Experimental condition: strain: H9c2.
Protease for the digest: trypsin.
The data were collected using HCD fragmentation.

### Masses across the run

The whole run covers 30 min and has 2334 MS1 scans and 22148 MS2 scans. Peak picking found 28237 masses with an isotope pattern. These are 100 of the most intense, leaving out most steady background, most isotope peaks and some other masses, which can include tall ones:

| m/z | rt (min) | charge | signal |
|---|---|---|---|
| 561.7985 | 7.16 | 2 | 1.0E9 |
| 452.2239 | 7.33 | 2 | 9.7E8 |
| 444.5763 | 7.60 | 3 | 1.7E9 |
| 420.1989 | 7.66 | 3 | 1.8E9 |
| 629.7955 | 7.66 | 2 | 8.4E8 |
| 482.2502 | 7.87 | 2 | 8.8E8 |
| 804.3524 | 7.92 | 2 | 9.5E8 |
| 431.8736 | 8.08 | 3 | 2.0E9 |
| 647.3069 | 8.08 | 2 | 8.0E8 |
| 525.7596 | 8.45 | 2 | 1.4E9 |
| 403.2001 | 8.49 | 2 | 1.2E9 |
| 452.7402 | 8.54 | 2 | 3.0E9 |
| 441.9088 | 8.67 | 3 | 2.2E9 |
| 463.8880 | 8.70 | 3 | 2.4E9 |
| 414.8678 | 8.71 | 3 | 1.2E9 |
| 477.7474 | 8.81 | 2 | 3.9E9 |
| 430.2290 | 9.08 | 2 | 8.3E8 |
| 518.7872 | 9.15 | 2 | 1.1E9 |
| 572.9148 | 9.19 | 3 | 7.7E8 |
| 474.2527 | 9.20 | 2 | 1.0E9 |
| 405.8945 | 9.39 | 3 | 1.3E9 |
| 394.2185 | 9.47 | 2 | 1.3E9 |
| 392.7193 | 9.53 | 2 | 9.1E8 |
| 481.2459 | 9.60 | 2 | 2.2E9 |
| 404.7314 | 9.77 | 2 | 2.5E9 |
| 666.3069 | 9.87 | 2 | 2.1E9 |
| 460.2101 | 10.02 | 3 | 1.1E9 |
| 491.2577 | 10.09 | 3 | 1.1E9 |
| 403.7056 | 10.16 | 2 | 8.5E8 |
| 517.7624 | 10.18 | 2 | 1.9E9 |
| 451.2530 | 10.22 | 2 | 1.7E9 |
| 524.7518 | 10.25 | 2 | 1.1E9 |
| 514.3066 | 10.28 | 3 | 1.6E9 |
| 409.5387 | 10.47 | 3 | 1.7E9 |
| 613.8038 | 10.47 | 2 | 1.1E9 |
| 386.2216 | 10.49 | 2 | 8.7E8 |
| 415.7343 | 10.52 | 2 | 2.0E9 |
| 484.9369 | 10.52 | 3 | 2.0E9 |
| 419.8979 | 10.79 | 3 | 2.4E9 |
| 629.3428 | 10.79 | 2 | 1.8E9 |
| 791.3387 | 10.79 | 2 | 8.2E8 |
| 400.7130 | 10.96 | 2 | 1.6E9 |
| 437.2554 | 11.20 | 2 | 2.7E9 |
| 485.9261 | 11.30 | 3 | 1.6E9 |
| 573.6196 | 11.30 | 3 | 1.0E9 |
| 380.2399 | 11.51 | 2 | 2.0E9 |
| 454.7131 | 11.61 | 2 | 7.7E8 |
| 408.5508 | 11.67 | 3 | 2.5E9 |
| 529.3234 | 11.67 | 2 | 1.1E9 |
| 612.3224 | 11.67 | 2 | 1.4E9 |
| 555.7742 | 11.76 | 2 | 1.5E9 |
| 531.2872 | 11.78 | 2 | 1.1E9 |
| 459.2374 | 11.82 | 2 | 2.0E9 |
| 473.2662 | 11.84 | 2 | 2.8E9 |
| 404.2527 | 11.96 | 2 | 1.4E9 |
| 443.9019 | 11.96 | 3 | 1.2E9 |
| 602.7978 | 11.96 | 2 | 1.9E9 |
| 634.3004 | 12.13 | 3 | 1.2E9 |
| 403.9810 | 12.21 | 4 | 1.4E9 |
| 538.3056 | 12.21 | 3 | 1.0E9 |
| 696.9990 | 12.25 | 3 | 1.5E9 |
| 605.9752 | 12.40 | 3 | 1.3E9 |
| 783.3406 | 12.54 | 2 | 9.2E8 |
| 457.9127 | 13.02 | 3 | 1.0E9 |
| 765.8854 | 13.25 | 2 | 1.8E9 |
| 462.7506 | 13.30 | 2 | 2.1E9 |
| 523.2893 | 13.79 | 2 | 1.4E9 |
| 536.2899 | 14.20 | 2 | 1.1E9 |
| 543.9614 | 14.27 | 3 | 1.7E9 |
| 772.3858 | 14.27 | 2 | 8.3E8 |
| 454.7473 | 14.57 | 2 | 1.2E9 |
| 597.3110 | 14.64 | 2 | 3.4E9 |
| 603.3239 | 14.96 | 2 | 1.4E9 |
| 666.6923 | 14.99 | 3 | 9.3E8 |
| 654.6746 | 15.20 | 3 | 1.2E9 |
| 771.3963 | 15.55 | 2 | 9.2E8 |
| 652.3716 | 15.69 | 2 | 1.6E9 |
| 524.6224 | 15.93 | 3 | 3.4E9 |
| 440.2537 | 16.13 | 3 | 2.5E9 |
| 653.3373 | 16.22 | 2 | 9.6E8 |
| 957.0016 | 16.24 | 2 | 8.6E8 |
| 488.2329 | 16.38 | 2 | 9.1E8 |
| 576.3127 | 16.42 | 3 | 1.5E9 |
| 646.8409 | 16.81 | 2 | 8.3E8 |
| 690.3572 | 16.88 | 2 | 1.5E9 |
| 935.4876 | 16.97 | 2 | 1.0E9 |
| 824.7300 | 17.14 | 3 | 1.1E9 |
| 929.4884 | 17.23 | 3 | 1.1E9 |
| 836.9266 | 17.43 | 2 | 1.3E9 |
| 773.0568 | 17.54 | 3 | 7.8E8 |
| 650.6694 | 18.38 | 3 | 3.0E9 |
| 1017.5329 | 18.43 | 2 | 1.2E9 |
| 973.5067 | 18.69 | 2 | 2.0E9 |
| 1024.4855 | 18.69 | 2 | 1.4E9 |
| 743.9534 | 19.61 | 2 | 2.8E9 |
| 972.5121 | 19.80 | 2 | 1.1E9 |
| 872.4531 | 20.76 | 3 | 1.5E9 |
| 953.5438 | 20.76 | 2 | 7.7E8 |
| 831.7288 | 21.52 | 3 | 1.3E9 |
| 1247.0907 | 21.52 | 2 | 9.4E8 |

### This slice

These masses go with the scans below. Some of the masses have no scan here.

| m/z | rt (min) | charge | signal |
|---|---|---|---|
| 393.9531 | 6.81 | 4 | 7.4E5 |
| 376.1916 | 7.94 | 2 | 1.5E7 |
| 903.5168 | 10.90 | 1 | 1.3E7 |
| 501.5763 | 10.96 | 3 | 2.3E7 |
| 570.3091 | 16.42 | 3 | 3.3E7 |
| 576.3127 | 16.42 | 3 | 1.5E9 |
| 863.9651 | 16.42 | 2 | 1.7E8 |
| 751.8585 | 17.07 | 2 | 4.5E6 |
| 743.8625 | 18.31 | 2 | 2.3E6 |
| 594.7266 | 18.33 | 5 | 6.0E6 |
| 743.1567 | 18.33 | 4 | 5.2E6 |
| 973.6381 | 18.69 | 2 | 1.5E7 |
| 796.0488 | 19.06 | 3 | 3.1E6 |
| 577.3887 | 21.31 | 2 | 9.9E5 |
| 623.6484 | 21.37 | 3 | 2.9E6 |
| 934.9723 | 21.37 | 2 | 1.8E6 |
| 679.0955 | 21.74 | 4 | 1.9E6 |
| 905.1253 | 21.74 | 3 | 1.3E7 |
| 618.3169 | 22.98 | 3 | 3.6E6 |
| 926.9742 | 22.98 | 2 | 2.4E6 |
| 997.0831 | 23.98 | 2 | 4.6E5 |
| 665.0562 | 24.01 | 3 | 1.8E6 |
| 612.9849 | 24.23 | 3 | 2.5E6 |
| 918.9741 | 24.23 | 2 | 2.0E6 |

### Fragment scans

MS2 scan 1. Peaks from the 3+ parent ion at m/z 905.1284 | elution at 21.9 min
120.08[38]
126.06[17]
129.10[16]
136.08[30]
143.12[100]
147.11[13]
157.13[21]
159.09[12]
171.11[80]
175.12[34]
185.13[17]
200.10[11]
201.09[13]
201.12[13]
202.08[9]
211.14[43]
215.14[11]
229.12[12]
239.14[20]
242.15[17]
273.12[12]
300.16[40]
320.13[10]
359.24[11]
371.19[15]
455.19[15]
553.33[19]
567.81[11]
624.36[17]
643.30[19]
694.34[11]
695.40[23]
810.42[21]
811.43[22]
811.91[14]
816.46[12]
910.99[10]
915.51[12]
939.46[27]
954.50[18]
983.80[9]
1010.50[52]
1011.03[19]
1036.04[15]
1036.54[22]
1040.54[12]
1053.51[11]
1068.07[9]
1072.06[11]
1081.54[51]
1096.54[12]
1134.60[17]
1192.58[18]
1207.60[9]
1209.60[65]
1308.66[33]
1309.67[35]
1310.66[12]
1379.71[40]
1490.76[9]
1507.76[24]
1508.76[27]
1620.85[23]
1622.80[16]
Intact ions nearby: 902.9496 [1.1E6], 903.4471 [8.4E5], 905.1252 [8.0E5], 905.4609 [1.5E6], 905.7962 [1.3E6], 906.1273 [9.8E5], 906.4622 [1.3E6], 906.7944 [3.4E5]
Labelled peaks: 175.12 (y(1)), 359.24 (y(3)), 553.33 (y(5)), 624.36 (y(6)), 810.42 (y(8)), 939.46 (y(9)), 1010.50 (y(10)), 1081.54 (y(11)), 1209.60 (y(12)), 1308.66 (y(13)), 1379.71 (y(14)), 1507.76 (y(15)), 1620.85 (y(16)), 910.99 (y(18)²⁺), 954.50 (y(19)²⁺), 1036.04 (y(20)²⁺), 1207.60 (y(24)²⁺), 171.11 (b(2)), 300.16 (b(3)), 371.19 (b(4)), 643.30 (b(7)), 1192.58 (y(12)-NH3), 143.12 (a(2)), 157.13 (int. AL-CO), 185.13 (int. AL), 200.10 (int. QA), 201.09 (int. EA), 201.12 (int. SI), 202.08 (int. SN), 229.12 (int. VE), 242.15 (int. LQ), 273.12 (int. ASN), 136.08 (immonium Y), 811.43 (y(8) 13C), 1036.54 (y(20)²⁺ 13C), 1309.67 (y(13) 13C), 1508.76 (y(15) 13C)
Putative IDs:
1) AVEASNAYSSILQAVQAAEDAAGHALR (prob. 99%)

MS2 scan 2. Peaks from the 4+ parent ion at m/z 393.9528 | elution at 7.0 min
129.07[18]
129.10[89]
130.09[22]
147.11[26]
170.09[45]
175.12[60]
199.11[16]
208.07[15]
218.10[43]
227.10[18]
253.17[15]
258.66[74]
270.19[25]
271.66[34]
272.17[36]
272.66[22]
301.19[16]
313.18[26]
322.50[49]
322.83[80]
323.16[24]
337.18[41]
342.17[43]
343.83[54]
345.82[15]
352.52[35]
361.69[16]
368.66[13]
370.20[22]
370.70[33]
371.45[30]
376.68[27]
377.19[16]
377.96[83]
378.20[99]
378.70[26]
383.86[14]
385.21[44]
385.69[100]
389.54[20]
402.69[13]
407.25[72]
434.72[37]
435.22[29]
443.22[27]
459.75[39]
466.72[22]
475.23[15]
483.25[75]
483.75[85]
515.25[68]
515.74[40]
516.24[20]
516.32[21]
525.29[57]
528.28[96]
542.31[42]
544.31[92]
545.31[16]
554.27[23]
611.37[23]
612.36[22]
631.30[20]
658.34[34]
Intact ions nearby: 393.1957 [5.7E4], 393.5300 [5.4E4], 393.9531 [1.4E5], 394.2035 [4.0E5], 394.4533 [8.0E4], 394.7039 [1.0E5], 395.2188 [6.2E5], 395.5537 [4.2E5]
Labelled peaks: 175.12 (y(1)), 272.17 (y(2)), 542.31 (y(5)), 271.66 (y(5)²⁺), 466.72 (y(8)²⁺), 515.25 (y(9)²⁺), 343.83 (y(9)³⁺), 270.19 (b(2)), 407.25 (b(3)), 544.31 (b(4)), 272.66 (b(4)²⁺), 525.29 (y(5)-NH3), 434.72 (y(8)-CH4SO²⁺), 483.25 (y(9)-CH4SO²⁺), 253.17 (b(2)-NH3), 377.19 (b(6)-NH3²⁺), 377.96 (p-CH4SO⁴⁺), 528.28 (int. RHHP), 378.20 (p-CH4SO⁴⁺ 13C), 483.75 (y(9)-CH4SO²⁺ 13C)
Putative IDs:
1) IRHHPENM(ox)GGRPR (prob. 99%)

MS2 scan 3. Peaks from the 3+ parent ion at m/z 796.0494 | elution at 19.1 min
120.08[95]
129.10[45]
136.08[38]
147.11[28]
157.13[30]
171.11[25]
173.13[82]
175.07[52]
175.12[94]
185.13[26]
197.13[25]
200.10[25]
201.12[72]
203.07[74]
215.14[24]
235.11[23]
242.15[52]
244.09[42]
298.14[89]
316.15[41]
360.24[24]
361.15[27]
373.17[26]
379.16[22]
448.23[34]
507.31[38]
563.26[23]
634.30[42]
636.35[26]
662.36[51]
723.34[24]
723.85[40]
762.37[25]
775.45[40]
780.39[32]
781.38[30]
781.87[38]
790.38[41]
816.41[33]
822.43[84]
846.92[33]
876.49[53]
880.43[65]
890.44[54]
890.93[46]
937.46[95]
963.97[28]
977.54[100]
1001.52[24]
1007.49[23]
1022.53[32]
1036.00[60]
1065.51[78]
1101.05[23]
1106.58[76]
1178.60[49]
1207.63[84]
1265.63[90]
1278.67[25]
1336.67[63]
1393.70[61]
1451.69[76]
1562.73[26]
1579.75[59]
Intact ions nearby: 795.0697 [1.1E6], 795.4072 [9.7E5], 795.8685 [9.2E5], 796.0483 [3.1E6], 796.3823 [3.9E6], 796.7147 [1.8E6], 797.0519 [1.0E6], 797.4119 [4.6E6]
Labelled peaks: 175.12 (y(1)), 360.24 (y(3)), 507.31 (y(4)), 636.35 (y(5)), 822.43 (y(6)), 937.46 (y(7)), 1065.51 (y(8)), 1178.60 (y(9)), 1265.63 (y(10)), 1336.67 (y(11)), 1451.69 (y(12)), 1579.75 (y(13)), 790.38 (y(13)²⁺), 846.92 (y(14)²⁺), 890.44 (y(15)²⁺), 963.97 (y(16)²⁺), 1007.49 (y(17)²⁺), 1036.00 (y(18)²⁺), 203.07 (b(2)), 316.15 (b(3)), 373.17 (b(4)), 1562.73 (y(13)-NH3), 781.38 (y(13)-H2O²⁺), 781.87 (y(13)-NH3²⁺), 298.14 (b(3)-H2O), 175.07 (a(2)), 171.11 (int. LG), 173.13 (int. SL-CO), 201.12 (int. SL), 235.11 (int. SF), 242.15 (int. IQ), 244.09 (int. QD), 379.16 (int. GSFS), 120.08 (immonium F)
Putative IDs:
1) DSLGSFSIQDASLQDWEFGKR (prob. 99%)

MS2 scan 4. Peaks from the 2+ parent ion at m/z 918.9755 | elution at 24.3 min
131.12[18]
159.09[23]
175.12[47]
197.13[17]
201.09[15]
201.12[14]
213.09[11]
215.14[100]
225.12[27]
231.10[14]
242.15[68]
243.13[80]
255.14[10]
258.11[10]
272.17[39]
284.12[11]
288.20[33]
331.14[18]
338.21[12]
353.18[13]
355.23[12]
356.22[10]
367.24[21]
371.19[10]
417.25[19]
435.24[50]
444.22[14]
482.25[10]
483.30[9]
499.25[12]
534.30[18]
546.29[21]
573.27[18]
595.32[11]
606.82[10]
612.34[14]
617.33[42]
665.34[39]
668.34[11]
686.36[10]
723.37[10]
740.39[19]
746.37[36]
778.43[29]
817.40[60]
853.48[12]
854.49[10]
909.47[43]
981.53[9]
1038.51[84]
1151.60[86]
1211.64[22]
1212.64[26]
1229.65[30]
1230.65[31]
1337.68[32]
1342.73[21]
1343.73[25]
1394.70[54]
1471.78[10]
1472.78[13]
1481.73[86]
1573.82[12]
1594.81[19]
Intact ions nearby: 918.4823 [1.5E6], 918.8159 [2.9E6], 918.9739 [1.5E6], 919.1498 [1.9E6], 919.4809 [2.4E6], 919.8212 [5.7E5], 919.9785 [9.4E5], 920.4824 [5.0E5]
Labelled peaks: 175.12 (y(1)), 272.17 (y(2)), 435.24 (y(3)), 534.30 (y(4)), 665.34 (y(5)), 778.43 (y(6)), 909.47 (y(7)), 1038.51 (y(8)), 1151.60 (y(9)), 1337.68 (y(10)), 1394.70 (y(11)), 1481.73 (y(12)), 1594.81 (y(13)), 243.13 (b(2)), 356.22 (b(3)), 686.36 (b(6)), 255.14 (y(2)-NH3), 225.12 (b(2)-H2O), 338.21 (b(3)-H2O), 668.34 (b(6)-H2O), 215.14 (a(2)), 201.12 (int. IS), 331.14 (int. SGW), 444.22 (int. ISGW), 159.09 (immonium W)
Putative IDs:
1) EIISGWLEMLMVYPR (prob. 99%)

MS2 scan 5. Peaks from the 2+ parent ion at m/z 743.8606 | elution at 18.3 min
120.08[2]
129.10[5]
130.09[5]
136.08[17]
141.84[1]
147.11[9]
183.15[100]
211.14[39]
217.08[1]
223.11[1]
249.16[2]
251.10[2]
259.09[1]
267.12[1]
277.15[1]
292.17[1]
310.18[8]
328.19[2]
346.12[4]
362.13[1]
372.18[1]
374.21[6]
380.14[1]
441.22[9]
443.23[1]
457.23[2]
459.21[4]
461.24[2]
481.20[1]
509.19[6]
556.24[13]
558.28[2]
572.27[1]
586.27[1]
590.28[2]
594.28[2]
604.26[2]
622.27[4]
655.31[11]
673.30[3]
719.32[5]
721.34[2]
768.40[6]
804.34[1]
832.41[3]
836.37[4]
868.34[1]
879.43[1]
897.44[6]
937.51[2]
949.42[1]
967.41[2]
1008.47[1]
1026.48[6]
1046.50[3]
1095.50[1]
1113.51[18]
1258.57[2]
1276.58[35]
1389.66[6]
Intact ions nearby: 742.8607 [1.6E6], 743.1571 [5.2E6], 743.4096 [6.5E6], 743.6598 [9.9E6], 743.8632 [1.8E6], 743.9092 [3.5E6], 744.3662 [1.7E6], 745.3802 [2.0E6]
Labelled peaks: 147.11 (y(1)), 310.18 (y(2)), 441.22 (y(3)), 556.24 (y(4)), 655.31 (y(5)), 768.40 (y(6)), 897.44 (y(7)), 1026.48 (y(8)), 1113.51 (y(9)), 1276.58 (y(10)), 1389.66 (y(11)), 211.14 (b(2)), 374.21 (b(3)), 461.24 (b(4)), 590.28 (b(5)), 719.32 (b(6)), 832.41 (b(7)), 1046.50 (b(9)), 129.10 (y(1)-H2O), 130.09 (y(1)-NH3), 292.17 (y(2)-H2O), 879.43 (y(7)-H2O), 1008.47 (y(8)-H2O), 1095.50 (y(9)-H2O), 1258.57 (y(10)-H2O), 443.23 (b(4)-H2O), 572.27 (b(5)-H2O), 183.15 (a(2)), 217.08 (int. SE), 223.11 (int. YS-CO), 249.16 (int. IY-CO), 251.10 (int. YS), 259.09 (int. EE), 277.15 (int. IY), 328.19 (int. IVD), 346.12 (int. SEE), 362.13 (int. YSE-H2O), 372.18 (int. EEI), 380.14 (int. YSE), 457.23 (int. EIVD), 459.21 (int. SEEI), 509.19 (int. YSEE), 136.08 (immonium Y)
Putative IDs:
1) PIYSEEIVDMYK (prob. 99%)

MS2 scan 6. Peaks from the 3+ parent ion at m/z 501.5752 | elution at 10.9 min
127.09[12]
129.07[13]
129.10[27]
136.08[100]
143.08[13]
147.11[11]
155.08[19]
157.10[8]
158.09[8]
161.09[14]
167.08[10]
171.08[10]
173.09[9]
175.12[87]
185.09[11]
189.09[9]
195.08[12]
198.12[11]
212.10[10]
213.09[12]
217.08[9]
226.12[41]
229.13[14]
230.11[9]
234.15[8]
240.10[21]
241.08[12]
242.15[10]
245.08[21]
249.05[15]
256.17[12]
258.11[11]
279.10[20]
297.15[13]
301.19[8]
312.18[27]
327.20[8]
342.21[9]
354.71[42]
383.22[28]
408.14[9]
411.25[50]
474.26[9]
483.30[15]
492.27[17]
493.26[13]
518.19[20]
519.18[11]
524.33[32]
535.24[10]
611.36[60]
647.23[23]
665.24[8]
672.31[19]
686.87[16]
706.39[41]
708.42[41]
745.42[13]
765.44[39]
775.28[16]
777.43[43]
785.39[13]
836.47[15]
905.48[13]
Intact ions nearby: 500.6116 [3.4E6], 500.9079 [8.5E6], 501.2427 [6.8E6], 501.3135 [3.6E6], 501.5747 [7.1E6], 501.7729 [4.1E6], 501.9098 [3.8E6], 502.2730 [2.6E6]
Labelled peaks: 175.12 (y(1)), 535.24 (y(5)), 672.31 (y(6)), 785.39 (y(7)), 493.26 (y(9)²⁺), 189.09 (b(2)), 158.09 (y(1)-NH3), 171.08 (b(2)-H2O), 161.09 (a(2))
Putative IDs:
1) STEAESILHSEGSR (prob. 90%)

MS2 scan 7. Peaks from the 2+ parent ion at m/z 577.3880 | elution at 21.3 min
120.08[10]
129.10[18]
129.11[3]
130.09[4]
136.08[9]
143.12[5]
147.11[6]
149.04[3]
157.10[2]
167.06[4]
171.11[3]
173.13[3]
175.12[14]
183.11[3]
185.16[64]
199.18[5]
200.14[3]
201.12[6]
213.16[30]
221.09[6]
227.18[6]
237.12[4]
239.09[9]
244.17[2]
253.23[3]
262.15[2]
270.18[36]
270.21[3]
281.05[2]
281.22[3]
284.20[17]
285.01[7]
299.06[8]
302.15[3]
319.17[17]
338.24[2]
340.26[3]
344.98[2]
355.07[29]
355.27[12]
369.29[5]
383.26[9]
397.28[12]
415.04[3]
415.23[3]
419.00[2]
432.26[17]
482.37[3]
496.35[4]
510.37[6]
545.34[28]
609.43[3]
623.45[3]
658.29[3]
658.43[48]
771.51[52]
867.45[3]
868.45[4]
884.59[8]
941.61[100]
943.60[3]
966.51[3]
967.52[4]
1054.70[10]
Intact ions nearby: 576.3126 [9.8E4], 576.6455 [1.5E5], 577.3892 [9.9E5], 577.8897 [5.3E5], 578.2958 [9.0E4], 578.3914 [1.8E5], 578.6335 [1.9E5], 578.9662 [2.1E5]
Labelled peaks: 175.12 (y(1)), 262.15 (y(2)), 319.17 (y(3)), 432.26 (y(4)), 545.34 (y(5)), 658.43 (y(6)), 771.51 (y(7)), 884.59 (y(8)), 941.61 (y(9)), 1054.70 (y(10)), 213.16 (b(2)), 270.18 (b(3)), 383.26 (b(4)), 496.35 (b(5)), 609.43 (b(6)), 302.15 (y(3)-NH3), 415.23 (y(4)-NH3), 185.16 (a(2)), 355.27 (a(4)), 143.12 (int. LG-CO), 171.11 (int. LG), 199.18 (int. LL-CO), 227.18 (int. LL), 284.20 (int. LGL), 340.26 (int. LLL), 397.28 (int. LGLL), 129.11 (immonium R)
Putative IDs:
1) VLGLLLLLGSR (prob. 99%)

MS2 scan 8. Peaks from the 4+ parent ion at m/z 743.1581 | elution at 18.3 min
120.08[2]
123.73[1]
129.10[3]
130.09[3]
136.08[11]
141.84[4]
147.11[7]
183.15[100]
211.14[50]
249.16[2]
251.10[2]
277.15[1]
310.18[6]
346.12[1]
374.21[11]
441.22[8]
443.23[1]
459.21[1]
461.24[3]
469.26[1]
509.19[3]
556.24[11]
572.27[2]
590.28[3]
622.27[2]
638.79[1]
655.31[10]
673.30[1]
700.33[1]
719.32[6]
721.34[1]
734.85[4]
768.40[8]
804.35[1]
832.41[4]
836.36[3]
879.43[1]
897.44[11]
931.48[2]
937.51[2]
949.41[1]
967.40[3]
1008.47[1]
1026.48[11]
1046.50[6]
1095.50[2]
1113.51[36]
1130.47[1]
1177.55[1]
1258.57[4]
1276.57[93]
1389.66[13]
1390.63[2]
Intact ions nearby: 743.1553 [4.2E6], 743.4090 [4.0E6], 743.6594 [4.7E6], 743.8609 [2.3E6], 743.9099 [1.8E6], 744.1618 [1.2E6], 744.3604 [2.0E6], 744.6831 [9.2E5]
Labelled peaks: 147.11 (y(1)), 937.51 (y(9)), 469.26 (y(9)²⁺), 129.10 (y(1)-H2O), 130.09 (y(1)-NH3), 120.08 (immonium F)
Putative IDs:
1) LLSHSLLVTLASHLPSDFTPAVHASLDK (prob. 60%)

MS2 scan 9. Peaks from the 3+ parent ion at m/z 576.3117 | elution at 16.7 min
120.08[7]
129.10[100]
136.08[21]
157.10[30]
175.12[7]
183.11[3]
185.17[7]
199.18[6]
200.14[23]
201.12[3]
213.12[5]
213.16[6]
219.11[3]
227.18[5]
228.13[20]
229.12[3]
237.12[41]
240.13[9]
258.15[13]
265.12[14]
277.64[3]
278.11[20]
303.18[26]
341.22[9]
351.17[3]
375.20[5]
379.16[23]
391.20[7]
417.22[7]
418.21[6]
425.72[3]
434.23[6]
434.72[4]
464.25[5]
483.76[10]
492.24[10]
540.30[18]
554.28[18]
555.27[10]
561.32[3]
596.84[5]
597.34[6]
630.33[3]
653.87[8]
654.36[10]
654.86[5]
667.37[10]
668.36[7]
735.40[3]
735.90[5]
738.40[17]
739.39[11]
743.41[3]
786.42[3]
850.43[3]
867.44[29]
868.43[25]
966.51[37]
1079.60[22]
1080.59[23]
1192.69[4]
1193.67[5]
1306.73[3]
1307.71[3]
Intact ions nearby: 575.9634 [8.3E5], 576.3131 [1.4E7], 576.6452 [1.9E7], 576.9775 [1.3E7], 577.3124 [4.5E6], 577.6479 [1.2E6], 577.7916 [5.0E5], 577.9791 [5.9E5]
Labelled peaks: 175.12 (y(1)), 303.18 (y(2)), 417.22 (y(3)), 554.28 (y(4)), 277.64 (y(4)²⁺), 667.37 (y(5)), 738.40 (y(6)), 867.44 (y(7)), 434.23 (y(7)²⁺), 966.51 (y(8)), 483.76 (y(8)²⁺), 1079.60 (y(9)), 540.30 (y(9)²⁺), 1192.69 (y(10)), 596.84 (y(10)²⁺), 1306.73 (y(11)), 653.87 (y(11)²⁺), 735.40 (y(12)²⁺), 157.10 (b(2)), 258.15 (b(3)), 425.72 (y(7)-NH3²⁺), 240.13 (b(3)-H2O), 630.33 (b(6)-H2O), 743.41 (b(7)-H2O), 129.10 (a(2)), 183.11 (int. VT-H2O), 185.17 (int. IV-CO), 199.18 (int. II-CO), 200.14 (int. NI-CO), 201.12 (int. VT), 213.16 (int. IV), 227.18 (int. II), 228.13 (int. NI), 229.12 (int. VE), 237.12 (int. TY-CO), 265.12 (int. TY), 278.11 (int. YN), 341.22 (int. NII), 379.16 (int. TYN), 391.20 (int. YNI), 492.24 (int. TYNI), 136.08 (immonium Y), 597.34 (y(10)²⁺ 13C), 654.36 (y(11)²⁺ 13C)
Putative IDs:
1) GVTYNIIVEALHNQR (prob. 99%)

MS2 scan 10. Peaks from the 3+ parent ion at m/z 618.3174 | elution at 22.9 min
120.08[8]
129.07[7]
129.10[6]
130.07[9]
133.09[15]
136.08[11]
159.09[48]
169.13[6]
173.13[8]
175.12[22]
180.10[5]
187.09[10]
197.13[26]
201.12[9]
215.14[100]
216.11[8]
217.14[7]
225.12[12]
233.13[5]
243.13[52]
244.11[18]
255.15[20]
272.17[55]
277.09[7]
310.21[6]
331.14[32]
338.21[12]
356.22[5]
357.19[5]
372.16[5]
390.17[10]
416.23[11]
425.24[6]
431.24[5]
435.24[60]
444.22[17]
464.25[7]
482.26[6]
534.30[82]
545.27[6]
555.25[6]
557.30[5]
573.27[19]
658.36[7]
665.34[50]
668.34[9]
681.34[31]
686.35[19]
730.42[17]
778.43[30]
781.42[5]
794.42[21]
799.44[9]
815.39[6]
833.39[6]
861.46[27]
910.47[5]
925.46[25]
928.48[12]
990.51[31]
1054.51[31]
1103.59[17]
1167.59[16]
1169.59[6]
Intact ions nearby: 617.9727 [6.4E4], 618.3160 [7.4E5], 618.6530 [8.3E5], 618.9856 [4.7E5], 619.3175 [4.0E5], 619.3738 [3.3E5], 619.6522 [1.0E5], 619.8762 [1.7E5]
Relative to scan 4, the neutral mass is about 15.99 Da heavier. Recurring here: scan 4's b(3), b(6), y(1), y(2), y(3), y(4), y(5) and y(6). Moved by the same mass: that scan's y(7) to 925.46, y(8) to 1054.51, y(9) to 1167.59.
Labelled peaks: 175.12 (y(1)), 272.17 (y(2)), 435.24 (y(3)), 534.30 (y(4)), 665.34 (y(5)), 778.43 (y(6)), 925.46 (y(7)), 1054.51 (y(8)), 1167.59 (y(9)), 243.13 (b(2)), 356.22 (b(3)), 686.35 (b(6)), 799.44 (b(7)), 928.48 (b(8)), 255.15 (y(2)-NH3), 861.46 (y(7)-CH4SO), 990.51 (y(8)-CH4SO), 1103.59 (y(9)-CH4SO), 225.12 (b(2)-H2O), 338.21 (b(3)-H2O), 425.24 (b(4)-H2O), 482.26 (b(5)-H2O), 668.34 (b(6)-H2O), 781.42 (b(7)-H2O), 910.47 (b(8)-H2O), 215.14 (a(2)), 658.36 (a(6)), 173.13 (int. IS-CO), 201.12 (int. IS), 216.11 (int. GW-CO), 244.11 (int. GW), 277.09 (int. EM(ox)), 331.14 (int. SGW), 357.19 (int. GWL), 372.16 (int. LEM(ox)-H2O), 390.17 (int. LEM(ox)), 444.22 (int. ISGW), 136.08 (immonium Y), 159.09 (immonium W)
Putative IDs:
1) EIISGWLEM(ox)LMVYPR (prob. 75%)
2) EIISGWLEMLM(ox)VYPR (prob. 20%)

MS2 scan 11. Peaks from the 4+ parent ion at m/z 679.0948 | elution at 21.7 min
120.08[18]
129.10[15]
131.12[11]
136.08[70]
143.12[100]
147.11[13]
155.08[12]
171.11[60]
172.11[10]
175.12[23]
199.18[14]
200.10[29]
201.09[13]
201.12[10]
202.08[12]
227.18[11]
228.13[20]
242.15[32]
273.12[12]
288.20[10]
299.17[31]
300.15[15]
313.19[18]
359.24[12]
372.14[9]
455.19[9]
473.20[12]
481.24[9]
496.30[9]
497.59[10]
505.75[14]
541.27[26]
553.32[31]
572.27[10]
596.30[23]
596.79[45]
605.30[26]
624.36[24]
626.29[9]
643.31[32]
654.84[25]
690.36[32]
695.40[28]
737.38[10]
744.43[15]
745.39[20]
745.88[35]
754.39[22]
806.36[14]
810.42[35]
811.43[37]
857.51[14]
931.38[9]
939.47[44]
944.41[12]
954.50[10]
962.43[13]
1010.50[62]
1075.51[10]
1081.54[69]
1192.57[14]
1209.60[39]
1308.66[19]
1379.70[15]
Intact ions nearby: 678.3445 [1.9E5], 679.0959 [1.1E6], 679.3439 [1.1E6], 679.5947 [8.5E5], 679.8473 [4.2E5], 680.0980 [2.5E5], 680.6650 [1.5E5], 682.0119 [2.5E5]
Same neutral mass as scan 1, at another charge and at about the same time. Shared peaks include that scan's y(8), y(9), y(10), y(11), y(12), y(13), y(14) and y(19)²⁺.
Labelled peaks: 175.12 (y(1)), 288.20 (y(2)), 359.24 (y(3)), 496.30 (y(4)), 553.32 (y(5)), 624.36 (y(6)), 695.40 (y(7)), 810.42 (y(8)), 939.47 (y(9)), 1010.50 (y(10)), 505.75 (y(10)²⁺), 1081.54 (y(11)), 541.27 (y(11)²⁺), 1209.60 (y(12)), 605.30 (y(12)²⁺), 1308.66 (y(13)), 654.84 (y(13)²⁺), 1379.70 (y(14)), 690.36 (y(14)²⁺), 754.39 (y(15)²⁺), 954.50 (y(19)²⁺), 171.11 (b(2)), 300.15 (b(3)), 572.27 (b(6)), 643.31 (b(7)), 806.36 (b(8)), 1192.57 (y(12)-NH3), 596.30 (y(12)-H2O²⁺), 596.79 (y(12)-NH3²⁺), 745.39 (y(15)-H2O²⁺), 745.88 (y(15)-NH3²⁺), 626.29 (b(7)-NH3), 962.43 (b(10)-H2O), 1075.51 (b(11)-H2O), 143.12 (a(2)), 172.11 (int. QA-CO), 199.18 (int. IL-CO), 200.10 (int. QA), 201.09 (int. EA), 201.12 (int. SI), 202.08 (int. SN), 227.18 (int. IL), 228.13 (int. VQ), 242.15 (int. LQ), 273.12 (int. ASN), 299.17 (int. QAV), 313.19 (int. LQA), 136.08 (immonium Y)
Putative IDs:
1) AVEASNAYSSILQAVQAAEDAAGHALR (prob. 99%)

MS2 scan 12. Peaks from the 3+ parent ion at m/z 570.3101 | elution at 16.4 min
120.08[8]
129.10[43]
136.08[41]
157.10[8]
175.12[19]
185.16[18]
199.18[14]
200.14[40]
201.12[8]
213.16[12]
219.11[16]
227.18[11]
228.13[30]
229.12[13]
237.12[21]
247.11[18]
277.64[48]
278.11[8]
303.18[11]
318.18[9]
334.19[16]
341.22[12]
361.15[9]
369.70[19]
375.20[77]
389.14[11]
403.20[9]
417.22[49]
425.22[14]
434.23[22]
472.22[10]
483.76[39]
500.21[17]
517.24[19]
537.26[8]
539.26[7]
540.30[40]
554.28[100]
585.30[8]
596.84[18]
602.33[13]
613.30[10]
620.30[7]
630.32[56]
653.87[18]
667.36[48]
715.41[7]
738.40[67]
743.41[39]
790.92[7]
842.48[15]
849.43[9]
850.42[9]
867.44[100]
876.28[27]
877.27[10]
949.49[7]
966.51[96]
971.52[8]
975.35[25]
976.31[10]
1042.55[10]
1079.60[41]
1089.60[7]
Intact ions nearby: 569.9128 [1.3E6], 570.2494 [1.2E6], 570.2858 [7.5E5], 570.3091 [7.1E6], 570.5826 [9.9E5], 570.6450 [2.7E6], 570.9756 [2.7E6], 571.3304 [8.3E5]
Against scan 9, this peptide measures about 18.00 Da lighter. Shared peaks include that scan's y(7), y(7)²⁺, y(8), y(8)²⁺, y(9), y(9)²⁺, y(10)²⁺ and y(11)²⁺.
Labelled peaks: 175.12 (y(1)), 303.18 (y(2)), 417.22 (y(3)), 554.28 (y(4)), 277.64 (y(4)²⁺), 667.36 (y(5)), 334.19 (y(5)²⁺), 738.40 (y(6)), 369.70 (y(6)²⁺), 867.44 (y(7)), 434.23 (y(7)²⁺), 966.51 (y(8)), 483.76 (y(8)²⁺), 1079.60 (y(9)), 540.30 (y(9)²⁺), 596.84 (y(10)²⁺), 653.87 (y(11)²⁺), 157.10 (b(2)), 403.20 (b(4)), 517.24 (b(5)), 630.32 (b(6)), 743.41 (b(7)), 842.48 (b(8)), 971.52 (b(9)), 537.26 (y(4)-NH3), 849.43 (y(7)-H2O), 850.42 (y(7)-NH3), 425.22 (y(7)-H2O²⁺), 949.49 (y(8)-NH3), 500.21 (b(5)-NH3), 613.30 (b(6)-NH3), 129.10 (a(2)), 375.20 (a(4)), 602.33 (a(6)), 715.41 (a(7)), 185.16 (int. IV-CO), 199.18 (int. II-CO), 200.14 (int. NI-CO), 201.12 (int. VE-CO), 213.16 (int. IV), 219.11 (int. T(-h2o)Y-CO), 227.18 (int. II), 228.13 (int. NI), 229.12 (int. VE), 247.11 (int. T(-h2o)Y), 278.11 (int. YN), 341.22 (int. NII), 361.15 (int. T(-h2o)YN), 136.08 (immonium Y)
Putative IDs:
1) GVT(-h2o)YNIIVEALHNQR (prob. 85%)

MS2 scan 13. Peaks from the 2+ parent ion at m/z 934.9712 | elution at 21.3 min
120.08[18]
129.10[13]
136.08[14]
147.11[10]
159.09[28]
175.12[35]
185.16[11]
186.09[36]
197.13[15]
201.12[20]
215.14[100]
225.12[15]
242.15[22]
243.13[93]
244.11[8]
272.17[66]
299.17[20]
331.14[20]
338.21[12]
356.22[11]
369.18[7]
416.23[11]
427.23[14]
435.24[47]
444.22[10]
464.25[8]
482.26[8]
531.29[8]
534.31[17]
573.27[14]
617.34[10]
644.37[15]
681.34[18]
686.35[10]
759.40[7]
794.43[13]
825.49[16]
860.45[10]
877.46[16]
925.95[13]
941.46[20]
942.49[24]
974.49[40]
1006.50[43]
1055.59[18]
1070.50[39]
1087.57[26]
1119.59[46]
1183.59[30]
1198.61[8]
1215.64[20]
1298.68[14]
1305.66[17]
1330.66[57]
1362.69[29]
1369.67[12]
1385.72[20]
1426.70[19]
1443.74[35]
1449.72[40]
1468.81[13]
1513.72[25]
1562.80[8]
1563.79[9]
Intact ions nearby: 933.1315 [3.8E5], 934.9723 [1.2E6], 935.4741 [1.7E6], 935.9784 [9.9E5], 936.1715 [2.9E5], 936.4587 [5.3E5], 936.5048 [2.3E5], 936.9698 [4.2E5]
Compared with scan 4, the neutral mass is about 31.99 Da heavier. Recurring here: scan 4's b(2), b(3), b(6), y(1), y(2), y(3) and y(4). Shifted by that mass: scan 4's y(7) to 941.46, y(8) to 1070.50, y(9) to 1183.59, y(10) to 1369.67, y(11) to 1426.70.
Labelled peaks: 175.12 (y(1)), 272.17 (y(2)), 435.24 (y(3)), 534.31 (y(4)), 681.34 (y(5)), 794.43 (y(6)), 941.46 (y(7)), 1070.50 (y(8)), 1183.59 (y(9)), 1369.67 (y(10)), 1426.70 (y(11)), 1513.72 (y(12)), 243.13 (b(2)), 356.22 (b(3)), 686.35 (b(6)), 617.34 (y(5)-CH4SO), 877.46 (y(7)-CH4SO), 1006.50 (y(8)-CH4SO), 1119.59 (y(9)-CH4SO), 1305.66 (y(10)-CH4SO), 1362.69 (y(11)-CH4SO), 1449.72 (y(12)-CH4SO), 1562.80 (y(13)-CH4SO), 225.12 (b(2)-H2O), 338.21 (b(3)-H2O), 482.26 (b(5)-H2O), 215.14 (a(2)), 201.12 (int. IS), 244.11 (int. GW), 331.14 (int. SGW), 444.22 (int. ISGW), 136.08 (immonium Y), 159.09 (immonium W)
Putative IDs:
1) EIISGWLEM(ox)LM(ox)VYPR (prob. 99%)
Looks chimeric with: ANLQIDQINTDLNLER [z=2] - 186.09 (b(2)), 299.17 (b(3)), 427.23 (b(4)), 531.29 (y(4)), 644.37 (y(5)), 759.40 (y(6)), 860.45 (y(7)), 974.49 (y(8)), 1087.57 (y(9)), 1215.64 (y(10)), 1330.66 (y(11)), 1443.74 (y(12))

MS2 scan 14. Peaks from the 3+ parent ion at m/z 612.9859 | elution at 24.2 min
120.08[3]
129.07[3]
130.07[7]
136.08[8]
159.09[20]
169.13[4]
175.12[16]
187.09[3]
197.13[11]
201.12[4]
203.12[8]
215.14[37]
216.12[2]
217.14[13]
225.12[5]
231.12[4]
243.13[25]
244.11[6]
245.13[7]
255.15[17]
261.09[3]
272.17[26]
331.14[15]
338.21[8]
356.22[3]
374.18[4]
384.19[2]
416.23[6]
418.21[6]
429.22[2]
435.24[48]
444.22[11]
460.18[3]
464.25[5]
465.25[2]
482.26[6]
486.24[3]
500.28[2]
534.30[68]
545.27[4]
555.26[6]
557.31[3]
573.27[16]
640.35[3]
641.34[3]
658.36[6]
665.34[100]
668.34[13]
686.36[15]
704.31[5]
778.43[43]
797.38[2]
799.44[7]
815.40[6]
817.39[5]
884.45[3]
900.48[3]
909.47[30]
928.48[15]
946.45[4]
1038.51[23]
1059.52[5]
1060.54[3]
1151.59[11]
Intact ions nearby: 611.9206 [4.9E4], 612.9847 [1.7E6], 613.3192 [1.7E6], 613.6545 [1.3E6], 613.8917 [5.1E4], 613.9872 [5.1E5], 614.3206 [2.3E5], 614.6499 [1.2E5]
Same neutral mass as scan 4, in a different charge state and at about the same time. Shared peaks include scan 4's y(2), y(3), y(4), y(5), y(6), y(7), y(8) and y(9).
Labelled peaks: 175.12 (y(1)), 272.17 (y(2)), 435.24 (y(3)), 534.30 (y(4)), 665.34 (y(5)), 778.43 (y(6)), 909.47 (y(7)), 1038.51 (y(8)), 1151.59 (y(9)), 243.13 (b(2)), 356.22 (b(3)), 500.28 (b(5)), 686.36 (b(6)), 799.44 (b(7)), 928.48 (b(8)), 1059.52 (b(9)), 255.15 (y(2)-NH3), 418.21 (y(3)-NH3), 225.12 (b(2)-H2O), 338.21 (b(3)-H2O), 482.26 (b(5)-H2O), 668.34 (b(6)-H2O), 215.14 (a(2)), 658.36 (a(6)), 900.48 (a(8)), 201.12 (int. IS), 203.12 (int. MV-CO), 216.12 (int. GW-CO), 217.14 (int. ML-CO), 231.12 (int. MV), 244.11 (int. GW), 245.13 (int. ML), 261.09 (int. EM), 331.14 (int. SGW), 374.18 (int. LEM), 429.22 (int. WLE), 444.22 (int. ISGW), 486.24 (int. GWLE), 136.08 (immonium Y), 159.09 (immonium W)
Putative IDs:
1) EIISGWLEMLMVYPR (prob. 99%)

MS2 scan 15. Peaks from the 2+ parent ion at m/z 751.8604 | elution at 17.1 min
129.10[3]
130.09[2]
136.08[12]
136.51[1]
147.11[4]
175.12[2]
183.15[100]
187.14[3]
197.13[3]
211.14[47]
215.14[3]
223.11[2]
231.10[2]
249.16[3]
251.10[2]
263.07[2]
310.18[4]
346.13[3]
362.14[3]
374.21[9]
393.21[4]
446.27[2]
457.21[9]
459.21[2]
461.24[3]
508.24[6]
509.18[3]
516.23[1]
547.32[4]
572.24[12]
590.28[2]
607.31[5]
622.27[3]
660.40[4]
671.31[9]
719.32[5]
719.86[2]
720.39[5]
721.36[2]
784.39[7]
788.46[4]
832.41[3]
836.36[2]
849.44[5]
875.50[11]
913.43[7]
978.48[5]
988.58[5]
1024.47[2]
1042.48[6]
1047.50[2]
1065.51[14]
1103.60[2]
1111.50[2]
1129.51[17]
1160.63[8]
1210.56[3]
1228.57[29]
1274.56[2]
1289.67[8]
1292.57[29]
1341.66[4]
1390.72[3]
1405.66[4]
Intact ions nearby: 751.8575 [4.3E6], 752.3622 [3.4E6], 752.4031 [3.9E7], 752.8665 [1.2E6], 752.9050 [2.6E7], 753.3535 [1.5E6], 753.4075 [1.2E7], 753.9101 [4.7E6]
Compared with scan 5, this peptide measures about 16.00 Da heavier. The peaks in common include scan 5's b(2), b(3), b(4), b(5), b(6), b(7), y(1) and y(2). Moved by the same mass: that scan's y(3) to 457.21, y(4) to 572.24, y(5) to 671.31, y(6) to 784.39, y(7) to 913.43.
Labelled peaks: 147.11 (y(1)), 310.18 (y(2)), 457.21 (y(3)), 572.24 (y(4)), 671.31 (y(5)), 784.39 (y(6)), 913.43 (y(7)), 1042.48 (y(8)), 1129.51 (y(9)), 1292.57 (y(10)), 1405.66 (y(11)), 211.14 (b(2)), 374.21 (b(3)), 461.24 (b(4)), 590.28 (b(5)), 719.32 (b(6)), 832.41 (b(7)), 129.10 (y(1)-H2O), 130.09 (y(1)-NH3), 393.21 (y(3)-CH4SO), 508.24 (y(4)-CH4SO), 607.31 (y(5)-CH4SO), 720.39 (y(6)-CH4SO), 849.44 (y(7)-CH4SO), 978.48 (y(8)-CH4SO), 1024.47 (y(8)-H2O), 1065.51 (y(9)-CH4SO), 1111.50 (y(9)-H2O), 1228.57 (y(10)-CH4SO), 1274.56 (y(10)-H2O), 1341.66 (y(11)-CH4SO), 183.15 (a(2)), 719.86 (p-CH4SO²⁺), 223.11 (int. YS-CO), 251.10 (int. YS), 263.07 (int. DM(ox)), 346.13 (int. SEE), 362.14 (int. VDM(ox)), 459.21 (int. SEEI), 136.08 (immonium Y)
Putative IDs:
1) PIYSEEIVDM(ox)YK (prob. 99%)

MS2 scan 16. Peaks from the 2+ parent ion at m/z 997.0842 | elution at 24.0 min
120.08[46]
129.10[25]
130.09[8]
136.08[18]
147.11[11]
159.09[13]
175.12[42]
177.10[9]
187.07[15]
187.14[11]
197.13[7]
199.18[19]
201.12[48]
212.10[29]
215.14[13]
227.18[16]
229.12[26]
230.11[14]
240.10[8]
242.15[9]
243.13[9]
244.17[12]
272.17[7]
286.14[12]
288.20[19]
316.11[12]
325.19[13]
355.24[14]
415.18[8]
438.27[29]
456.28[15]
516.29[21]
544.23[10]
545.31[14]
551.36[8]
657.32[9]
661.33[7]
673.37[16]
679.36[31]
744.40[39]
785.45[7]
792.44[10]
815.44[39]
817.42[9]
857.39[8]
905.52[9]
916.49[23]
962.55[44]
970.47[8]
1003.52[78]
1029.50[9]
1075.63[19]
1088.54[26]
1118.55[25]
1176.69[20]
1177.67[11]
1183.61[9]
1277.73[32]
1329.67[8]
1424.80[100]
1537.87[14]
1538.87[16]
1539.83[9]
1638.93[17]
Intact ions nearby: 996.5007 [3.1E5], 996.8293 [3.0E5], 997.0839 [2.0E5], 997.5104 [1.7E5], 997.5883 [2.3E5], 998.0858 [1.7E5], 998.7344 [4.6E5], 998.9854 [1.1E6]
Labelled peaks: 175.12 (y(1)), 272.17 (y(2)), 516.29 (y(4)), 679.36 (y(5)), 792.44 (y(6)), 905.52 (y(7)), 962.55 (y(8)), 1075.63 (y(9)), 1176.69 (y(10)), 1277.73 (y(11)), 1424.80 (y(12)), 1537.87 (y(13)), 1638.93 (y(14)), 227.18 (b(2)), 355.24 (b(3)), 456.28 (b(4)), 438.27 (b(4)-H2O), 551.36 (b(5)-H2O), 199.18 (a(2)), 187.14 (int. TI-CO), 197.13 (int. TI-H2O), 212.10 (int. QT-H2O), 215.14 (int. TI), 230.11 (int. QT), 242.15 (int. IQ), 120.08 (immonium F), 136.08 (immonium Y), 1538.87 (y(13) 13C)
Putative IDs:
1) LIQTIFTTIGLLYPFPR (prob. 99%)

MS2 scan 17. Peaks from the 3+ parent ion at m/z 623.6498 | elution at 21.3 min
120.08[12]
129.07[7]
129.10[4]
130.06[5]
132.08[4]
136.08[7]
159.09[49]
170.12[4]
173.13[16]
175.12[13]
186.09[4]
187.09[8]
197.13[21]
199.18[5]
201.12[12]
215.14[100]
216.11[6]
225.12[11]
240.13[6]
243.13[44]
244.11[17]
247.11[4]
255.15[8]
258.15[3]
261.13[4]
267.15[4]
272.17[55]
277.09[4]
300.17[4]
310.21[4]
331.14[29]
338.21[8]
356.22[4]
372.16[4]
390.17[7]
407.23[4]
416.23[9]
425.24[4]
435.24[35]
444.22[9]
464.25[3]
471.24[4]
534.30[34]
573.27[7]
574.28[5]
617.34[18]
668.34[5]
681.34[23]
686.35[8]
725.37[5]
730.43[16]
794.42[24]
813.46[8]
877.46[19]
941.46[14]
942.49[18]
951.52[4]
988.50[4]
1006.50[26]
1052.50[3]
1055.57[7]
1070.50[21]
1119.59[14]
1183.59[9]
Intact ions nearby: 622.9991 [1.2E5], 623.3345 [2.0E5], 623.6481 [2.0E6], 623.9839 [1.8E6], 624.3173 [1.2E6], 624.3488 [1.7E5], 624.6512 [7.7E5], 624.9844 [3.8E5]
Same neutral mass as scan 13, at another charge and at about the same time. Recurring here: scan 13's y(2), y(3), y(4), y(5), y(6), y(7), y(8) and y(9).
Labelled peaks: 175.12 (y(1)), 272.17 (y(2)), 435.24 (y(3)), 534.30 (y(4)), 681.34 (y(5)), 794.42 (y(6)), 941.46 (y(7)), 471.24 (y(7)²⁺), 1070.50 (y(8)), 1183.59 (y(9)), 243.13 (b(2)), 356.22 (b(3)), 686.35 (b(6)), 255.15 (y(2)-NH3), 617.34 (y(5)-CH4SO), 730.43 (y(6)-CH4SO), 877.46 (y(7)-CH4SO), 1006.50 (y(8)-CH4SO), 1052.50 (y(8)-H2O), 1119.59 (y(9)-CH4SO), 225.12 (b(2)-H2O), 338.21 (b(3)-H2O), 425.24 (b(4)-H2O), 668.34 (b(6)-H2O), 215.14 (a(2)), 173.13 (int. IS-CO), 201.12 (int. IS), 216.11 (int. GW-CO), 240.13 (int. ISG-H2O), 244.11 (int. GW), 247.11 (int. M(ox)V), 258.15 (int. ISG), 261.13 (int. M(ox)L), 277.09 (int. EM(ox)), 300.17 (int. WL), 331.14 (int. SGW), 372.16 (int. LEM(ox)-H2O), 390.17 (int. LEM(ox)), 444.22 (int. ISGW), 136.08 (immonium Y), 159.09 (immonium W)
Putative IDs:
1) EIISGWLEM(ox)LM(ox)VYPR (prob. 99%)

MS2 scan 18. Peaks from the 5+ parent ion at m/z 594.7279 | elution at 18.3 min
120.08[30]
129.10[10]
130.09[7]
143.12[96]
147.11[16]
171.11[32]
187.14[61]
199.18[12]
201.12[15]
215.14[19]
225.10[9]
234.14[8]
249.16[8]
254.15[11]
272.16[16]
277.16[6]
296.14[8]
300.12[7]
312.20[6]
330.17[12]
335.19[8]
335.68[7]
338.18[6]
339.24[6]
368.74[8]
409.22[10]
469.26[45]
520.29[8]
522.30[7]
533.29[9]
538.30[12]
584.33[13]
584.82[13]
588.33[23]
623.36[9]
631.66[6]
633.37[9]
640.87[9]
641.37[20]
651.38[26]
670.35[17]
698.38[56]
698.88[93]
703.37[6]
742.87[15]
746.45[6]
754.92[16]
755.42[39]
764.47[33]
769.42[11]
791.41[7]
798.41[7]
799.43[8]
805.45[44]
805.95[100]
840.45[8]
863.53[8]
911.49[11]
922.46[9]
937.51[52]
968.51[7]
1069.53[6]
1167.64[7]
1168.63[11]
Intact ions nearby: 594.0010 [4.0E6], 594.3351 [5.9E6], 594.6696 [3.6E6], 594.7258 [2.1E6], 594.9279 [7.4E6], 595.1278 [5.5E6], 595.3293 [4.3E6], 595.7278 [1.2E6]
Labelled peaks: 147.11 (y(1)), 533.29 (y(5)), 670.35 (y(6)), 335.68 (y(6)²⁺), 769.42 (y(7)), 840.45 (y(8)), 937.51 (y(9)), 469.26 (y(9)²⁺), 742.87 (y(14)²⁺), 631.66 (y(18)³⁺), 538.30 (b(5)), 651.38 (b(6)), 764.47 (b(7)), 863.53 (b(8)), 129.10 (y(1)-H2O), 130.09 (y(1)-NH3), 520.29 (b(5)-H2O), 633.37 (b(6)-H2O), 746.45 (b(7)-H2O), 199.18 (a(2)), 254.15 (int. LAS-H2O), 272.16 (int. LAS), 296.14 (int. ASH), 300.12 (int. PSD), 338.18 (int. LSH), 409.22 (int. LASH), 120.08 (immonium F)
Putative IDs:
1) LLSHSLLVTLASHLPSDFTPAVHASLDK (prob. 90%)

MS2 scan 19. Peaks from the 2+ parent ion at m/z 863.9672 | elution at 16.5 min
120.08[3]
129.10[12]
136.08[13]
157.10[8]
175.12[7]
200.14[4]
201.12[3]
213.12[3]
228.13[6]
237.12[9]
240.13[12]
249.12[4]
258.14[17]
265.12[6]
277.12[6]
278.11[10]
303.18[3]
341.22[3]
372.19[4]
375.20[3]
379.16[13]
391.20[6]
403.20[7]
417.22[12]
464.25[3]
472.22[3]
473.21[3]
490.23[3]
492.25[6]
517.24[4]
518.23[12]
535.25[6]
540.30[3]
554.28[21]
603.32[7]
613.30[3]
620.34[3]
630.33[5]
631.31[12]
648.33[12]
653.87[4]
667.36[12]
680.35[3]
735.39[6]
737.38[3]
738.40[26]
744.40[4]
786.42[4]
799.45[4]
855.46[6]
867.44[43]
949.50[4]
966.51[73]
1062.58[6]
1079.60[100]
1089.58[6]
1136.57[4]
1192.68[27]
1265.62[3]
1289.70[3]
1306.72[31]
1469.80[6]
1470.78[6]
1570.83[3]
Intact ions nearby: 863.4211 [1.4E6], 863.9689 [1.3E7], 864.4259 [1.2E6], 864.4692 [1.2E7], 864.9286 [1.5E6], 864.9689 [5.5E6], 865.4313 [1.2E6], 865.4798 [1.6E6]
Same neutral mass as scan 9, at another charge and at about the same time. The peaks in common include scan 9's y(7), y(8), y(9), y(9)²⁺, y(10), y(11), y(11)²⁺ and y(12)²⁺.
Labelled peaks: 175.12 (y(1)), 303.18 (y(2)), 417.22 (y(3)), 554.28 (y(4)), 667.36 (y(5)), 738.40 (y(6)), 867.44 (y(7)), 966.51 (y(8)), 1079.60 (y(9)), 540.30 (y(9)²⁺), 1192.68 (y(10)), 1306.72 (y(11)), 653.87 (y(11)²⁺), 1469.80 (y(12)), 735.39 (y(12)²⁺), 1570.83 (y(13)), 157.10 (b(2)), 258.14 (b(3)), 535.25 (b(5)), 648.33 (b(6)), 1062.58 (y(9)-NH3), 1289.70 (y(11)-NH3), 240.13 (b(3)-H2O), 403.20 (b(4)-H2O), 517.24 (b(5)-H2O), 518.23 (b(5)-NH3), 630.33 (b(6)-H2O), 631.31 (b(6)-NH3), 744.40 (b(7)-NH3), 129.10 (a(2)), 620.34 (a(6)), 855.46 (p-NH3²⁺), 200.14 (int. NI-CO), 201.12 (int. VT), 228.13 (int. NI), 237.12 (int. TY-CO), 265.12 (int. TY), 278.11 (int. YN), 341.22 (int. NII), 379.16 (int. TYN), 391.20 (int. YNI), 492.25 (int. TYNI), 136.08 (immonium Y)
Putative IDs:
1) GVTYNIIVEALHNQR (prob. 99%)

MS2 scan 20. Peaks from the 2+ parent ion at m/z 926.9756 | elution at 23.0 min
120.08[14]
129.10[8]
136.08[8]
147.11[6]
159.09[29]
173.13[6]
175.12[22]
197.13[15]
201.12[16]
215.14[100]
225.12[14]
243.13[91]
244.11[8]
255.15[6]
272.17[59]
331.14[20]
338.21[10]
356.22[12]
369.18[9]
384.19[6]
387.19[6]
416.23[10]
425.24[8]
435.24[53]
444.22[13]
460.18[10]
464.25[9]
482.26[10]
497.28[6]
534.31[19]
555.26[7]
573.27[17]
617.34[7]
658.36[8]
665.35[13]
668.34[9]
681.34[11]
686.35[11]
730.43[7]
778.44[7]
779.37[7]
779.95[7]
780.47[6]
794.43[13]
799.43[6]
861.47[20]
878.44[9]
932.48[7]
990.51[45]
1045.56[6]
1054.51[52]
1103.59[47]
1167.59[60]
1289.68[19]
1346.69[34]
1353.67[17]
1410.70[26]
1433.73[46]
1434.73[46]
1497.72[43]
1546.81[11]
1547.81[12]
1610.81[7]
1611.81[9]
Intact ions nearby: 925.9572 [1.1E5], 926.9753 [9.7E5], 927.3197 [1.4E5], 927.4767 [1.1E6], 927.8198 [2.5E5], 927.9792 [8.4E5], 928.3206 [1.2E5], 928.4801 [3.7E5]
Relative to scan 17, this peptide measures about 15.99 Da lighter. Shared peaks include that scan's b(3), b(6), y(1), y(2), y(3), y(4), y(5) and y(6). Shifted by that mass: scan 17's y(8) to 1054.51, y(9) to 1167.59.
Labelled peaks: 175.12 (y(1)), 272.17 (y(2)), 435.24 (y(3)), 534.31 (y(4)), 681.34 (y(5)), 794.43 (y(6)), 1054.51 (y(8)), 1167.59 (y(9)), 1353.67 (y(10)), 1410.70 (y(11)), 1497.72 (y(12)), 1610.81 (y(13)), 243.13 (b(2)), 356.22 (b(3)), 686.35 (b(6)), 799.43 (b(7)), 255.15 (y(2)-NH3), 617.34 (y(5)-CH4SO), 730.43 (y(6)-CH4SO), 861.47 (y(7)-CH4SO), 990.51 (y(8)-CH4SO), 1103.59 (y(9)-CH4SO), 1289.68 (y(10)-CH4SO), 1346.69 (y(11)-CH4SO), 1433.73 (y(12)-CH4SO), 1546.81 (y(13)-CH4SO), 225.12 (b(2)-H2O), 338.21 (b(3)-H2O), 425.24 (b(4)-H2O), 482.26 (b(5)-H2O), 668.34 (b(6)-H2O), 215.14 (a(2)), 658.36 (a(6)), 173.13 (int. IS-CO), 201.12 (int. IS), 244.11 (int. GW), 331.14 (int. SGW), 444.22 (int. ISGW), 136.08 (immonium Y), 159.09 (immonium W), 1434.73 (y(12)-CH4SO 13C), 1547.81 (y(13)-CH4SO 13C), 1611.81 (y(13) 13C)
Putative IDs:
1) EIISGWLEMLM(ox)VYPR (prob. 60%)
2) EIISGWLEM(ox)LMVYPR (prob. 40%)

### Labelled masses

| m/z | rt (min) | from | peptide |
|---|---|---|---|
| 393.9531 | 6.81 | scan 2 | IRHHPENM(ox)GGRPR |
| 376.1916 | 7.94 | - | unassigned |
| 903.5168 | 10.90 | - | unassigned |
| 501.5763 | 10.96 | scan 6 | STEAESILHSEGSR |
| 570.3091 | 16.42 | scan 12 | GVT(-h2o)YNIIVEALHNQR |
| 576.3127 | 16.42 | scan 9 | GVTYNIIVEALHNQR |
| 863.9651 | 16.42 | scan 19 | GVTYNIIVEALHNQR |
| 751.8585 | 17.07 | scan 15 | PIYSEEIVDM(ox)YK |
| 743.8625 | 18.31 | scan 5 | PIYSEEIVDMYK |
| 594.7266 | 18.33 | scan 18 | LLSHSLLVTLASHLPSDFTPAVHASLDK |
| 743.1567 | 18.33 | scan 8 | LLSHSLLVTLASHLPSDFTPAVHASLDK (uncertain) |
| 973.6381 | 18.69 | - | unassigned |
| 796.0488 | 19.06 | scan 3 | DSLGSFSIQDASLQDWEFGKR |
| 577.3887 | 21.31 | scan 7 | VLGLLLLLGSR |
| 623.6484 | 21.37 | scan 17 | EIISGWLEM(ox)LM(ox)VYPR |
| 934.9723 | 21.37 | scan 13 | EIISGWLEM(ox)LM(ox)VYPR |
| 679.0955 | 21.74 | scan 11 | AVEASNAYSSILQAVQAAEDAAGHALR |
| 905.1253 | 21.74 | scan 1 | AVEASNAYSSILQAVQAAEDAAGHALR |
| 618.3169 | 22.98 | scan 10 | EIISGWLEM(ox)LMVYPR (site uncertain) |
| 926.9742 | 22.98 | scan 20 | EIISGWLEMLM(ox)VYPR (site uncertain) |
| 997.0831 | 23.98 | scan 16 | LIQTIFTTIGLLYPFPR |
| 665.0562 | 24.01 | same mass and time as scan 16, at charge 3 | LIQTIFTTIGLLYPFPR |
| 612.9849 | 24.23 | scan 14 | EIISGWLEMLMVYPR |
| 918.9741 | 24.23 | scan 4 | EIISGWLEMLMVYPR |